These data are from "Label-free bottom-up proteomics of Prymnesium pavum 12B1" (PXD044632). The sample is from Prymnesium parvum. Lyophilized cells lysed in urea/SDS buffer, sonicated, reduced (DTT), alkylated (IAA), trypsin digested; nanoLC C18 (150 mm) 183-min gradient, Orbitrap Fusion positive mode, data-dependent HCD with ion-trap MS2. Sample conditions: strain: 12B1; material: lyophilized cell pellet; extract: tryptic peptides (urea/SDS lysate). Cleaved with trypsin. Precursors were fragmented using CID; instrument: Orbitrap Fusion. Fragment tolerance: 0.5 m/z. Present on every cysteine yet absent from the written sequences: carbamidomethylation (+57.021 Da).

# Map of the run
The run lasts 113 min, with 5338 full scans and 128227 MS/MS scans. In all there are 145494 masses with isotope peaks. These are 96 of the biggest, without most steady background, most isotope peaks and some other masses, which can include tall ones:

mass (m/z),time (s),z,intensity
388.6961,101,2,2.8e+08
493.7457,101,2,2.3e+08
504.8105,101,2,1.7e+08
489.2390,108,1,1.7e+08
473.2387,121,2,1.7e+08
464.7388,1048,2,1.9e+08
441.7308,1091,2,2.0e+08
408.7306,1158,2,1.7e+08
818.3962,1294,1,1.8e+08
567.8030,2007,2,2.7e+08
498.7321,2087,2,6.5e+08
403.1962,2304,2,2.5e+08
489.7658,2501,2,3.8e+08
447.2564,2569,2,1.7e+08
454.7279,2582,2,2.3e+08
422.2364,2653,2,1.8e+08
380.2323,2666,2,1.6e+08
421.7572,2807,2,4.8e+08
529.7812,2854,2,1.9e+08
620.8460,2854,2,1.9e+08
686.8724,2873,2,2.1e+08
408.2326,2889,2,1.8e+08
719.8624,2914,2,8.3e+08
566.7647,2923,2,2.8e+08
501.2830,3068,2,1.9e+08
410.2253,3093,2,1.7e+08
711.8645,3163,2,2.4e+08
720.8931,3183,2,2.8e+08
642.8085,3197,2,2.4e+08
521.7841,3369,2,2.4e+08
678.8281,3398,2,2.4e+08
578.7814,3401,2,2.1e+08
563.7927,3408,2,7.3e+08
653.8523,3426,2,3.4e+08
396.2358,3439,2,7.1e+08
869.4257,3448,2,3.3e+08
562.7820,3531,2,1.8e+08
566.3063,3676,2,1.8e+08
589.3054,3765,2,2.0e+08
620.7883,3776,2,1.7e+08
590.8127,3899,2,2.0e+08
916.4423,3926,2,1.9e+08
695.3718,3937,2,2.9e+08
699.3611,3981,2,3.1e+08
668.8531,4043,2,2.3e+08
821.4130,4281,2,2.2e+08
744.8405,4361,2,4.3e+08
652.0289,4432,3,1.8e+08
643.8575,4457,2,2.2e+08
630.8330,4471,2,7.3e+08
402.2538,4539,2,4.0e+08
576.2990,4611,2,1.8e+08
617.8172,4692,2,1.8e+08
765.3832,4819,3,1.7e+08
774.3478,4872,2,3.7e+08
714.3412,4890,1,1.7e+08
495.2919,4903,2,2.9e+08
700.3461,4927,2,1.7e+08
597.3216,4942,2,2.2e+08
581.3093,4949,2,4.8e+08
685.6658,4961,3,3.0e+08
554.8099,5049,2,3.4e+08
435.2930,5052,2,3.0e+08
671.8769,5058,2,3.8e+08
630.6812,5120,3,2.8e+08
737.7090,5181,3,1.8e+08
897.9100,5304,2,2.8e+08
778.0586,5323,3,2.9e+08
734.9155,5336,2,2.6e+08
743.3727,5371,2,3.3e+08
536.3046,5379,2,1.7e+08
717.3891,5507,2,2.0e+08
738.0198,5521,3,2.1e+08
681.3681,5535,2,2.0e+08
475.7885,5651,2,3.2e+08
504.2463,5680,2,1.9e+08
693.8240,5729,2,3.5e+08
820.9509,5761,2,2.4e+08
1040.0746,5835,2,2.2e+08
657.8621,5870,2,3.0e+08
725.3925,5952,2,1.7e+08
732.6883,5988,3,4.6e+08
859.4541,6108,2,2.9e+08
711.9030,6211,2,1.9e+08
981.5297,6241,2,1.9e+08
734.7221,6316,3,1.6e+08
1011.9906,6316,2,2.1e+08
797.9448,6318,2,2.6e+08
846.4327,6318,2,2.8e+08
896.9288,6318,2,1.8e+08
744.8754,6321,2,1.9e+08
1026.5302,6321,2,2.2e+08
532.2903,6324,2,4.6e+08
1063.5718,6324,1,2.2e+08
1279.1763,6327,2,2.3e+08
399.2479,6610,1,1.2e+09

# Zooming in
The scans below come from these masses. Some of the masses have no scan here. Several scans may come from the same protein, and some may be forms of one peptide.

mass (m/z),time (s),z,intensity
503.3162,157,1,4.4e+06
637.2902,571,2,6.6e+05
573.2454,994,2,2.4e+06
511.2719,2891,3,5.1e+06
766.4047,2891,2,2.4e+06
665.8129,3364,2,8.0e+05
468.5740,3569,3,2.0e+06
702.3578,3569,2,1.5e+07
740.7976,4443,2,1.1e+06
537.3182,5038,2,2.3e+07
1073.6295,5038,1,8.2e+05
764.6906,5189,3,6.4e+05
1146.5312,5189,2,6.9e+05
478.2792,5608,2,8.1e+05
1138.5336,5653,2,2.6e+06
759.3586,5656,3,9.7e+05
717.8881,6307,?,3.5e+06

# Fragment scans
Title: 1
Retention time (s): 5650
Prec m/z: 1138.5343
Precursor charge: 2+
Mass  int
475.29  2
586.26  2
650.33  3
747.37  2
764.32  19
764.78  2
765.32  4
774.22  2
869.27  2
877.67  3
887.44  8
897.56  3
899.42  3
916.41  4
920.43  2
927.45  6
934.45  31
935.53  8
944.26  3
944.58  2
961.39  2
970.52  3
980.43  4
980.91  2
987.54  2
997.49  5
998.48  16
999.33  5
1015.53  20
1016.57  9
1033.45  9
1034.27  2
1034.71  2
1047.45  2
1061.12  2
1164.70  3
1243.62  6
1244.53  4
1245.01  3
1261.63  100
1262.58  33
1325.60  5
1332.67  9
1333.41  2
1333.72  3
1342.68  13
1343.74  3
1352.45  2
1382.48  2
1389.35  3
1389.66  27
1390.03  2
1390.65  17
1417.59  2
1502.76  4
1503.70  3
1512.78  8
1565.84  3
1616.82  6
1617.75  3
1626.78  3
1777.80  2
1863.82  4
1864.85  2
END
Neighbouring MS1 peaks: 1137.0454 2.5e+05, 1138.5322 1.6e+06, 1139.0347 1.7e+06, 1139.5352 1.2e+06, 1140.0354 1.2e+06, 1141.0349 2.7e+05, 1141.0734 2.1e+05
Fragment annotation:
650.33	y5
764.32	y6
934.45	y8
1033.45	y9
1164.70	y10
1261.63	y11
1332.67	y12
1389.66	y13
1502.76	y14
1616.82	y15
1863.82	y17
774.22	b7
887.44	b8
944.58	b9
1015.53	b10
1342.68	b13
1512.78	b15
1626.78	b16
747.37	y6-17
927.45	b9-17
997.49	b10-18
998.48	b10-17
1325.60	b13-17
987.54	a10
935.53	y8 isotope
999.33	b10-17 isotope
1016.57	b10 isotope
1034.27	y9 isotope
1262.58	y11 isotope
1343.74	b13 isotope
1503.70	y14 isotope
1617.75	y15 isotope
1864.85	y17 isotope
Proposed sequence: LAEVSCNLGAPMVGINCDDLK - 99%
Source protein: pyridoxal 5'-phosphate synthase (glutamine hydrolyzing) (AB1Y20_006177, A0AB34J3T8)

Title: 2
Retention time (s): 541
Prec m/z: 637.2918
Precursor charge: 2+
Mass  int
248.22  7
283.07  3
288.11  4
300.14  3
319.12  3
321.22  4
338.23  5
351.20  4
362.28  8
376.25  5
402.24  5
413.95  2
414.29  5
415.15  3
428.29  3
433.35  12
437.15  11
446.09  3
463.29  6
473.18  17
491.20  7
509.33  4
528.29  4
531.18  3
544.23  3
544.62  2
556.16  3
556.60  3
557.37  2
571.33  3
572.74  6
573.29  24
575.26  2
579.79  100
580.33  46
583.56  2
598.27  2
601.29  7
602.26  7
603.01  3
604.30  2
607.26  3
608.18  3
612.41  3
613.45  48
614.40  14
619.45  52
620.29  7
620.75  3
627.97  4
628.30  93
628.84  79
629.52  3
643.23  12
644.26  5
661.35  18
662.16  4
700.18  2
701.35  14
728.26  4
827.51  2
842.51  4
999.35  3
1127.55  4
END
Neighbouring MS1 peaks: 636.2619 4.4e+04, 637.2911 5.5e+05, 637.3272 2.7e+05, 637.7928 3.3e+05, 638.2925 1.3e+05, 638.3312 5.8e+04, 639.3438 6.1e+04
Fragment annotation:
362.28	y3
556.60	y5
613.45	y6
842.51	y8
661.35	b7
999.35	b11
283.07	b4-18
414.29	b5-18
528.29	b6-18
643.23	b7-18
701.35	b8-17
628.30	p-18^2
614.40	y6 isotope
662.16	b7 isotope
Proposed sequence: EGGGMNDGPPSKK - 99%
Source protein: pyridoxal 5'-phosphate synthase (glutamine hydrolyzing) (AB1Y20_006177, A0AB34J3T8)

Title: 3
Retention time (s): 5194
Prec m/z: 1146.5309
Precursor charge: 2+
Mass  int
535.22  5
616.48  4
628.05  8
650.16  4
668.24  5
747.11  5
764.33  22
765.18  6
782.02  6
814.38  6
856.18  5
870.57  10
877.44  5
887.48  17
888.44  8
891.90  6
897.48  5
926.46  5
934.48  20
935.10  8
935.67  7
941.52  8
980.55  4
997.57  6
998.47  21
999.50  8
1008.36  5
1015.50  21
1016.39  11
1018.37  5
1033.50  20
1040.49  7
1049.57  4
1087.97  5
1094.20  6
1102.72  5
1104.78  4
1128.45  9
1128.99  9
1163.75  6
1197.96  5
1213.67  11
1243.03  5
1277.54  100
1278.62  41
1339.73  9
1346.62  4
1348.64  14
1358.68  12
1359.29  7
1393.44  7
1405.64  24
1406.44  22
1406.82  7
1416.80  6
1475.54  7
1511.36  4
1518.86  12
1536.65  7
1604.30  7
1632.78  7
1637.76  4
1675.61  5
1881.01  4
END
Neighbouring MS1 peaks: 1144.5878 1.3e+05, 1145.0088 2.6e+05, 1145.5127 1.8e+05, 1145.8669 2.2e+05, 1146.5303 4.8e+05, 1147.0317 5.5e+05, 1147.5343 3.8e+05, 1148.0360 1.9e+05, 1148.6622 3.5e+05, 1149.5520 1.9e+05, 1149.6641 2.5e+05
Relative to scan 1, the neutral mass is about 15.99 Da heavier. The peaks in common include that scan's b8, b10, y5, y6, y8 and y9. Shifted by that mass: that scan's b13 to 1358.68, y11 to 1277.54, y12 to 1348.64, y13 to 1405.64, y14 to 1518.86.
Fragment annotation:
650.16	y5
764.33	y6
877.44	y7
934.48	y8
1033.50	y9
1277.54	y11
1348.64	y12
1405.64	y13
1518.86	y14
1632.78	y15
887.48	b8
1015.50	b10
1358.68	b13
926.46	b9-18
997.57	b10-18
998.47	b10-17
765.18	y6 isotope
888.44	b8 isotope
999.50	b10-17 isotope
1016.39	b10 isotope
1278.62	y11 isotope
Proposed sequence: LAEVSCNLGAPM(+15.99)VGINCDDLK - 99%
Source protein: pyridoxal 5'-phosphate synthase (glutamine hydrolyzing) (AB1Y20_006177, A0AB34J3T8)

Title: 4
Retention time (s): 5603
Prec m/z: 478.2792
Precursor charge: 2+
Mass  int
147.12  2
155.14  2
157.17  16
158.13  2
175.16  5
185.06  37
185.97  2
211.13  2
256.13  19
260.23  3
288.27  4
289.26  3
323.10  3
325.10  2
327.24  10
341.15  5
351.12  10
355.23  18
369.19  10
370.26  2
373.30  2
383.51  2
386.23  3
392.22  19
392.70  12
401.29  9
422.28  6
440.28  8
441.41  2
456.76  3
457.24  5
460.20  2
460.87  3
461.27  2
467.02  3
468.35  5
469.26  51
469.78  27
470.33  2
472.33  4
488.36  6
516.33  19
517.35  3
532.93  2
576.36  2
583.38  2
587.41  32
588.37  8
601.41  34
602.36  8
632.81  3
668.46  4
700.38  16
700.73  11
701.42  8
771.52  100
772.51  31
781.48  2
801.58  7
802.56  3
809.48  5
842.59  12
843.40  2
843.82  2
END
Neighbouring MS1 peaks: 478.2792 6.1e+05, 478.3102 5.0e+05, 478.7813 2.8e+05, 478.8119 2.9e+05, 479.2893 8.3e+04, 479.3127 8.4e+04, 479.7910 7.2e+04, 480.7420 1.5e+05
Fragment annotation:
175.16	y1
288.27	y2
401.29	y3
516.33	y4
587.41	y5
700.38	y6
801.58	y7
155.14	b2
256.13	b3
369.19	b4
440.28	b5
668.46	b7
781.48	b8
157.17	y1-18
392.22	y7-18^2
422.28	b5-18
351.12	b4-18 or y6^2
469.26	p-18^2
370.26	b4 isotope
441.41	b5 isotope
517.35	y4 isotope
588.37	y5 isotope
802.56	y7 isotope
Proposed sequence: GPTLADLLR - 99%
Source protein: Small ribosomal subunit protein mS29 (AB1Y20_012110, A0AB34IPZ9)

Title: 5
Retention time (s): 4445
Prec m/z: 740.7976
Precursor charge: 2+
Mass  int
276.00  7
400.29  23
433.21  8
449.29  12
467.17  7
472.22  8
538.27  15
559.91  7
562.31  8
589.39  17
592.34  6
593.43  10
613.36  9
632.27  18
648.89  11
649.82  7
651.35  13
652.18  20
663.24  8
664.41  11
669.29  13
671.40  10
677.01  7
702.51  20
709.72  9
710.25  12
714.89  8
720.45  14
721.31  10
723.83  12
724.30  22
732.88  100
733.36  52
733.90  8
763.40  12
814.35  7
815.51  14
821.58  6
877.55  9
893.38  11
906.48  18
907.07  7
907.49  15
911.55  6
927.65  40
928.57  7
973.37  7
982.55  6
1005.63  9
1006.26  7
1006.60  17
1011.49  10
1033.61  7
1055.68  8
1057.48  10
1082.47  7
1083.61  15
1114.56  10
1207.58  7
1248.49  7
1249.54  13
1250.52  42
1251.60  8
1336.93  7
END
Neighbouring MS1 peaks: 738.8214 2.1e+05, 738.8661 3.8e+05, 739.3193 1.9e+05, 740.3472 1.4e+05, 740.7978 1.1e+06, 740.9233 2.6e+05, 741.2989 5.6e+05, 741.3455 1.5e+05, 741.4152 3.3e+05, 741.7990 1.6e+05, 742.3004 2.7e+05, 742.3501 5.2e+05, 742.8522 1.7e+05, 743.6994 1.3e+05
Fragment annotation:
613.36	y5
1248.49	y10
592.34	b5
449.29	y4-17 or a4
Proposed sequence: TMDEDEM(+15.99)FTFAK - 90%
Source protein: pyridoxal 5'-phosphate synthase (glutamine hydrolyzing) (AB1Y20_006177, A0AB34J3T8)

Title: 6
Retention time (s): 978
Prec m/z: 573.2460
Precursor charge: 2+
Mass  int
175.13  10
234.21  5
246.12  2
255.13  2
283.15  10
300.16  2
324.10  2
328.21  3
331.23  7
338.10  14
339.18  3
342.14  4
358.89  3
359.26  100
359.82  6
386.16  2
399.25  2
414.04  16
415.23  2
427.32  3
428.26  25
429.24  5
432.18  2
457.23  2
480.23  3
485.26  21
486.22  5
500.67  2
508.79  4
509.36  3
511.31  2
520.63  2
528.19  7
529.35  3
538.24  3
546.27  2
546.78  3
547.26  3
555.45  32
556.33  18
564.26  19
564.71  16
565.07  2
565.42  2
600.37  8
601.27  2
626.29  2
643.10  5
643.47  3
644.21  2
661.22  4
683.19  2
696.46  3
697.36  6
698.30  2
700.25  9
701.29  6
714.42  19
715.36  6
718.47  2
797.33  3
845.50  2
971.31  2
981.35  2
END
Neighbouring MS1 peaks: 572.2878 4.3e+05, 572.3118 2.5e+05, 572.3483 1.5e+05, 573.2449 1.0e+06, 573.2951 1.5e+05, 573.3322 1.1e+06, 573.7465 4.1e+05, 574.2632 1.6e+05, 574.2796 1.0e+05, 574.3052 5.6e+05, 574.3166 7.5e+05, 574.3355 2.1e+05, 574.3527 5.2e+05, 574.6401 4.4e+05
Compared with scan 2, the neutral mass is about 128.09 Da lighter. Recurring here: scan 2's b7. Shifted by that mass: scan 2's y3 to 234.21 (y2 here), y5 to 428.26 (y4 here), y6 to 485.26 (y5 here), y8 to 714.42 (y7 here).
Fragment annotation:
234.21	y2
331.23	y3
428.26	y4
485.26	y5
600.37	y6
714.42	y7
845.50	y8
480.23	y10^2
508.79	y11^2
432.18	b5
546.27	b6
661.22	b7
696.46	y7-18
697.36	y7-17
283.15	b4-18
528.19	b6-18
700.25	b8-18
797.33	b9-18
414.04	b5-18 or y8-18^2
564.26	p-18^2
429.24	y4 isotope
486.22	y5 isotope
601.27	y6 isotope
698.30	y7-17 isotope
715.36	y7 isotope
Proposed sequence: EGGGMNDGPPSK - 99%
Source protein: pyridoxal 5'-phosphate synthase (glutamine hydrolyzing) (AB1Y20_006177, A0AB34J3T8)

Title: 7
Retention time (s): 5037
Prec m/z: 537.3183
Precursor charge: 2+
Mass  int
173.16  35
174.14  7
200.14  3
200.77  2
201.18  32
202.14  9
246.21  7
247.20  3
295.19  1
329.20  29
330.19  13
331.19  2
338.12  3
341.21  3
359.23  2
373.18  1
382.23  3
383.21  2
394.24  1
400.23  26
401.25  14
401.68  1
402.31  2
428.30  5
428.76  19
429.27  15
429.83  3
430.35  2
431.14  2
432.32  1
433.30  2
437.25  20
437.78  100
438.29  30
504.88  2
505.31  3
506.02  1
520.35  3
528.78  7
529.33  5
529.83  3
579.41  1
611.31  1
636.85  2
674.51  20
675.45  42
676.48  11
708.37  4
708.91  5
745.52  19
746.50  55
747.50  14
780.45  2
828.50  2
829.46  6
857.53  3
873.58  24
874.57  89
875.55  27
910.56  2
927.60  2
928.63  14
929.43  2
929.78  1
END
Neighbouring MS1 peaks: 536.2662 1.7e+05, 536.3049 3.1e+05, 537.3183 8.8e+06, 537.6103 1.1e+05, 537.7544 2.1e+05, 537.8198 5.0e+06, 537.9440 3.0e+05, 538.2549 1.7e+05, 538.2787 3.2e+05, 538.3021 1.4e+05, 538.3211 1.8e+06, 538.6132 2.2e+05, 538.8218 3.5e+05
Fragment annotation:
246.21	y2
359.23	y3
430.35	y4
674.51	y6
745.52	y7
873.58	y8
437.25	y8^2
201.18	b2
329.20	b3
400.23	b4
828.50	b8
927.60	b9
341.21	y3-18
382.23	b4-18
910.56	b9-17
173.16	a2
Proposed sequence: SIQAPFALVK - 99%
Source protein: pyridoxal 5'-phosphate synthase (glutamine hydrolyzing) (AB1Y20_006177, A0AB34J3T8)

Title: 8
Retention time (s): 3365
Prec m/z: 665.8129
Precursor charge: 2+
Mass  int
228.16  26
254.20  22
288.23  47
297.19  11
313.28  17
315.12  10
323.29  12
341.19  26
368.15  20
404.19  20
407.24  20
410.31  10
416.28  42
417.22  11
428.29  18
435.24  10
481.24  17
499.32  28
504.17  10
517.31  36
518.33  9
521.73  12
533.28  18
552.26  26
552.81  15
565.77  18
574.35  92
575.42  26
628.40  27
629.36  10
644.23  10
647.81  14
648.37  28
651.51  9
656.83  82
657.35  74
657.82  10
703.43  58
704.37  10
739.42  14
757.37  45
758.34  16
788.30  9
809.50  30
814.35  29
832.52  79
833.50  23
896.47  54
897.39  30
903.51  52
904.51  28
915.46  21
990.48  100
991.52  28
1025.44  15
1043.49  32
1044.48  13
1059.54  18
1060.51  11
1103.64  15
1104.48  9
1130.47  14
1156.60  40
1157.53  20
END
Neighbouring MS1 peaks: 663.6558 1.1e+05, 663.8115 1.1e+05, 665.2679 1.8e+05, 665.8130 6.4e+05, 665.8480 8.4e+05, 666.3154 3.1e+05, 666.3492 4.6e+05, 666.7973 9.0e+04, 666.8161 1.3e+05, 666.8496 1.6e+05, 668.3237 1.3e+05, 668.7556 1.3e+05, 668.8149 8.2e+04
Fragment annotation:
404.19	y3
533.28	y4
809.50	y6
896.47	y7
1059.54	y8
1130.47	y9
435.24	b4
1156.60	b10
254.20	b3-18
651.51	b6-18
407.24	a4
656.83	p-18^2
897.39	y7 isotope
1060.51	y8 isotope
1157.53	b10 isotope
Proposed sequence: VTAYSFEETQR - 99%
Source protein: Small ribosomal subunit protein mS29 (AB1Y20_012110, A0AB34IPZ9)

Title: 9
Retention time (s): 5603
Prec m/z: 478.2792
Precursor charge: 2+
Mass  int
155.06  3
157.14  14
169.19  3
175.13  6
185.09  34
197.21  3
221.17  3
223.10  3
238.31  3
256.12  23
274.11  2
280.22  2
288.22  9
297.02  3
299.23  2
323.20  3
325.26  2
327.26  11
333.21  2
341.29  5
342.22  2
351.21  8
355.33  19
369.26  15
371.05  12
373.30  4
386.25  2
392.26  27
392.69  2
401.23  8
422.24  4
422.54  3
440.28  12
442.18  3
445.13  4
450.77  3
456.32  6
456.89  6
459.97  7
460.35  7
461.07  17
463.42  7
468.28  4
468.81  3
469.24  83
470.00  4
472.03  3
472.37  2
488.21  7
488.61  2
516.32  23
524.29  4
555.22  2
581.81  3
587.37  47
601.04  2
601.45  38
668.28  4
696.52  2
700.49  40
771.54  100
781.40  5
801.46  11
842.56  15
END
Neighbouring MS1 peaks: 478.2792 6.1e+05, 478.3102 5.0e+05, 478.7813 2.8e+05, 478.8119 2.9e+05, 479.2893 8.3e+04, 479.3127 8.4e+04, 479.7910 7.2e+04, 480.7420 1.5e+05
Same precursor as scan 4 and at about the same time. The peaks in common include scan 4's b7, b8, y1, y2, y4, y5, y6 and y7.
Fragment annotation:
175.13	y1
288.22	y2
516.32	y4
587.37	y5
700.49	y6
801.46	y7
155.06	b2
256.12	b3
369.26	b4
440.28	b5
555.22	b6
668.28	b7
781.40	b8
157.14	y1-18
392.26	y7-18^2
351.21	b4-18
422.24	b5-18
469.24	p-18^2
Proposed sequence: GPTLADLLR - 99%
Source protein: Small ribosomal subunit protein mS29 (AB1Y20_012110, A0AB34IPZ9)

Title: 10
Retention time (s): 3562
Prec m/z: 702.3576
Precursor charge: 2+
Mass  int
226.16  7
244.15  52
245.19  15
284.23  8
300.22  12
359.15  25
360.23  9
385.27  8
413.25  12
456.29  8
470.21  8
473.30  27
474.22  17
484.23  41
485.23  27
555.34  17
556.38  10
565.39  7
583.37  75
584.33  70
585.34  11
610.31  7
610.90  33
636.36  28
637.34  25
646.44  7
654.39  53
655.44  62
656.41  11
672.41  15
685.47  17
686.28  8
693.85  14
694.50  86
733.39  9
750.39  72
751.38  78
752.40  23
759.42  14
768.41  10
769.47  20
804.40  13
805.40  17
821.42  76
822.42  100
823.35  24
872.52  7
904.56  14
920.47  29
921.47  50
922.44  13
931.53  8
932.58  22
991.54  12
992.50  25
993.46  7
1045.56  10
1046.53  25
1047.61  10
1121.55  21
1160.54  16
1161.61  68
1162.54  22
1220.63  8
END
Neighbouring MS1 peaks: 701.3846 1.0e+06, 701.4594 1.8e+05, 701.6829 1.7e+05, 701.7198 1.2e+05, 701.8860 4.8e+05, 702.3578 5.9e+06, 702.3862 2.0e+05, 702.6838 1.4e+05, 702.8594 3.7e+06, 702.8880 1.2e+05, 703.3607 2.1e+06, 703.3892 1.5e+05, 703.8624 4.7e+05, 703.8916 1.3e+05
Fragment annotation:
244.15	y2
359.15	y3
473.30	y4
636.36	y5
750.39	y6
821.42	y7
920.47	y8
991.54	y9
610.31	y11^2
284.23	b3
413.25	b4
484.23	b5
583.37	b6
654.39	b7
768.41	b8
931.53	b9
1045.56	b10
1160.54	b11
226.16	y2-18
804.40	y7-17
565.39	b6-18
751.38	b8-17
385.27	a4
555.34	a6
360.23	y3 isotope
752.40	b8-17 isotope
Proposed sequence: AIVEAVANYNDPK - 99%
Source protein: pyridoxal 5'-phosphate synthase (glutamine hydrolyzing) (AB1Y20_006177, A0AB34J3T8)

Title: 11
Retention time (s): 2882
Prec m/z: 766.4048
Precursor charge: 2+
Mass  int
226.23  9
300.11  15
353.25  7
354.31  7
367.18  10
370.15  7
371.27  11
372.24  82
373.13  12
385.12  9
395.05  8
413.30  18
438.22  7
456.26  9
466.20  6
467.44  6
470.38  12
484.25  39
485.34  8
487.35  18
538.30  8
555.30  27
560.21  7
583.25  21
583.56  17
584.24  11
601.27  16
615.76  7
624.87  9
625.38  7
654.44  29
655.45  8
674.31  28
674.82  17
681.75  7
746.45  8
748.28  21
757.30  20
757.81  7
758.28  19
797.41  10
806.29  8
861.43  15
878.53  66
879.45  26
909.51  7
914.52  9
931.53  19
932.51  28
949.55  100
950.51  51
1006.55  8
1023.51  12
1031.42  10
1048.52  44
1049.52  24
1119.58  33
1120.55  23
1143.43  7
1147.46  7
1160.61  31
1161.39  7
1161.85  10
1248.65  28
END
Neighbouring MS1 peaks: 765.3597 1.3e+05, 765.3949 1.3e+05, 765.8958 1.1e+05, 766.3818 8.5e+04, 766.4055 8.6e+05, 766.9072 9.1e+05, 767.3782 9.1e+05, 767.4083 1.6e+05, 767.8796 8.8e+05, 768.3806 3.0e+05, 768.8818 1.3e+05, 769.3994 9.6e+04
Relative to scan 10, the neutral mass is about 128.09 Da heavier. Shared peaks include scan 10's b4, b5, b6, b7, b9 and b11. Shifted by that mass: that scan's y2 to 372.24 (y3 here), y3 to 487.35 (y4 here), y4 to 601.27 (y5 here), y6 to 878.53 (y7 here), y7 to 949.55 (y8 here).
Fragment annotation:
372.24	y3
487.35	y4
601.27	y5
878.53	y7
949.55	y8
1048.52	y9
1119.58	y10
560.21	y10^2
1248.65	y11
624.87	y11^2
674.31	y12^2
413.30	b4
484.25	b5
583.25	b6
654.44	b7
931.53	b9
1160.61	b11
470.38	y4-17
746.45	y6-18
861.43	y7-17
932.51	y8-17
615.76	y11-18^2
914.52	b9-17
1143.43	b11-17
456.26	a5
555.30	a6
757.30	p-18^2
373.13	y3 isotope
485.34	b5 isotope
655.45	b7 isotope
879.45	y7 isotope
950.51	y8 isotope
1049.52	y9 isotope
1120.55	y10 isotope
Proposed sequence: AIVEAVANYNDPKK - 99%
Source protein: pyridoxal 5'-phosphate synthase (glutamine hydrolyzing) (AB1Y20_006177, A0AB34J3T8)

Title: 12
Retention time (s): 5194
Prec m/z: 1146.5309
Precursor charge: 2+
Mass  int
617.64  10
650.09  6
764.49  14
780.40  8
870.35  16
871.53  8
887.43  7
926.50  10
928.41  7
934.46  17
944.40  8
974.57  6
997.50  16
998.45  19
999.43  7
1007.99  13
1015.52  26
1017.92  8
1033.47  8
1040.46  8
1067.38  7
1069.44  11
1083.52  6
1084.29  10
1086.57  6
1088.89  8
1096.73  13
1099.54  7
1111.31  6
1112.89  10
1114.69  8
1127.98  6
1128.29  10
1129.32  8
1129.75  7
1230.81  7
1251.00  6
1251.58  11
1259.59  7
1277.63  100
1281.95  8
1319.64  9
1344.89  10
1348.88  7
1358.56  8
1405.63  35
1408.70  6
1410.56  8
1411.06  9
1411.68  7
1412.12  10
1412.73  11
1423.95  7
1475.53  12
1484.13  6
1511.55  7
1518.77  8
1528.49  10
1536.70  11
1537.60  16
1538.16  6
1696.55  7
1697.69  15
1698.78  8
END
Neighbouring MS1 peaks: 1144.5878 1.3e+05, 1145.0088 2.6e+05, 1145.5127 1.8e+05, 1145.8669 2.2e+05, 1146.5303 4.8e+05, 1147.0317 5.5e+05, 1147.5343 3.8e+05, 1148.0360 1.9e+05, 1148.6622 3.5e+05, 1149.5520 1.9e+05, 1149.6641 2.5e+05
The same precursor as scan 3 and at about the same time. Shared peaks include scan 3's b10, b13, y6, y8, y9, y11, y13 and y14.
Fragment annotation:
764.49	y6
934.46	y8
1033.47	y9
1277.63	y11
1405.63	y13
1518.77	y14
887.43	b8
944.40	b9
1015.52	b10
1358.56	b13
870.35	b8-17
926.50	b9-18
997.50	b10-18
998.45	b10-17
871.53	b8-17 isotope
999.43	b10-17 isotope
Proposed sequence: LAEVSCNLGAPM(+15.99)VGINCDDLK - 90%
Source protein: pyridoxal 5'-phosphate synthase (glutamine hydrolyzing) (AB1Y20_006177, A0AB34J3T8)

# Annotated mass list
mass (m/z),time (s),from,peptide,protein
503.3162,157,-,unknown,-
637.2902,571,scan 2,EGGGMNDGPPSKK,pyridoxal 5'-phosphate synthase (glutamine hydrolyzing) (A0AB34J3T8)
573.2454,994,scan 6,EGGGMNDGPPSK,pyridoxal 5'-phosphate synthase (glutamine hydrolyzing) (A0AB34J3T8)
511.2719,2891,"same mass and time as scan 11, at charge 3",AIVEAVANYNDPKK,pyridoxal 5'-phosphate synthase (glutamine hydrolyzing) (A0AB34J3T8)
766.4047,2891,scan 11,AIVEAVANYNDPKK,pyridoxal 5'-phosphate synthase (glutamine hydrolyzing) (A0AB34J3T8)
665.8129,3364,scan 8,VTAYSFEETQR,Small ribosomal subunit protein mS29 (A0AB34IPZ9)
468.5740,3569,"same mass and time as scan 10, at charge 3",AIVEAVANYNDPK,pyridoxal 5'-phosphate synthase (glutamine hydrolyzing) (A0AB34J3T8)
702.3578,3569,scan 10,AIVEAVANYNDPK,pyridoxal 5'-phosphate synthase (glutamine hydrolyzing) (A0AB34J3T8)
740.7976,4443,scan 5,TMDEDEM(+15.99)FTFAK,pyridoxal 5'-phosphate synthase (glutamine hydrolyzing) (A0AB34J3T8)
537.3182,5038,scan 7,SIQAPFALVK,pyridoxal 5'-phosphate synthase (glutamine hydrolyzing) (A0AB34J3T8)
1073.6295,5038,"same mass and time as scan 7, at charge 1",SIQAPFALVK,pyridoxal 5'-phosphate synthase (glutamine hydrolyzing) (A0AB34J3T8)
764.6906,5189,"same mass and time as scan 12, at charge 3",LAEVSCNLGAPM(+15.99)VGINCDDLK,pyridoxal 5'-phosphate synthase (glutamine hydrolyzing) (A0AB34J3T8)
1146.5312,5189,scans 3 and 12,LAEVSCNLGAPM(+15.99)VGINCDDLK,pyridoxal 5'-phosphate synthase (glutamine hydrolyzing) (A0AB34J3T8)
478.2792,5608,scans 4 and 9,GPTLADLLR,Small ribosomal subunit protein mS29 (A0AB34IPZ9)
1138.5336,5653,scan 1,LAEVSCNLGAPMVGINCDDLK,pyridoxal 5'-phosphate synthase (glutamine hydrolyzing) (A0AB34J3T8)
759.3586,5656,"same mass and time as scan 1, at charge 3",LAEVSCNLGAPMVGINCDDLK,pyridoxal 5'-phosphate synthase (glutamine hydrolyzing) (A0AB34J3T8)
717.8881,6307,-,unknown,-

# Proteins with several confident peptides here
- Scans 1, 2, 3, 5, 6, 7, 10, 11 and 12: 7 peptides of pyridoxal 5'-phosphate synthase (glutamine hydrolyzing) (AB1Y20_006177, A0AB34J3T8). These scans cover residues 194-215, 268-302 and 309-321 of its 328 residues.
- Scans 4, 8 and 9: 2 peptides of Small ribosomal subunit protein mS29 (AB1Y20_012110, A0AB34IPZ9). These scans cover residues 266-274 and 404-414 of its 461 residues.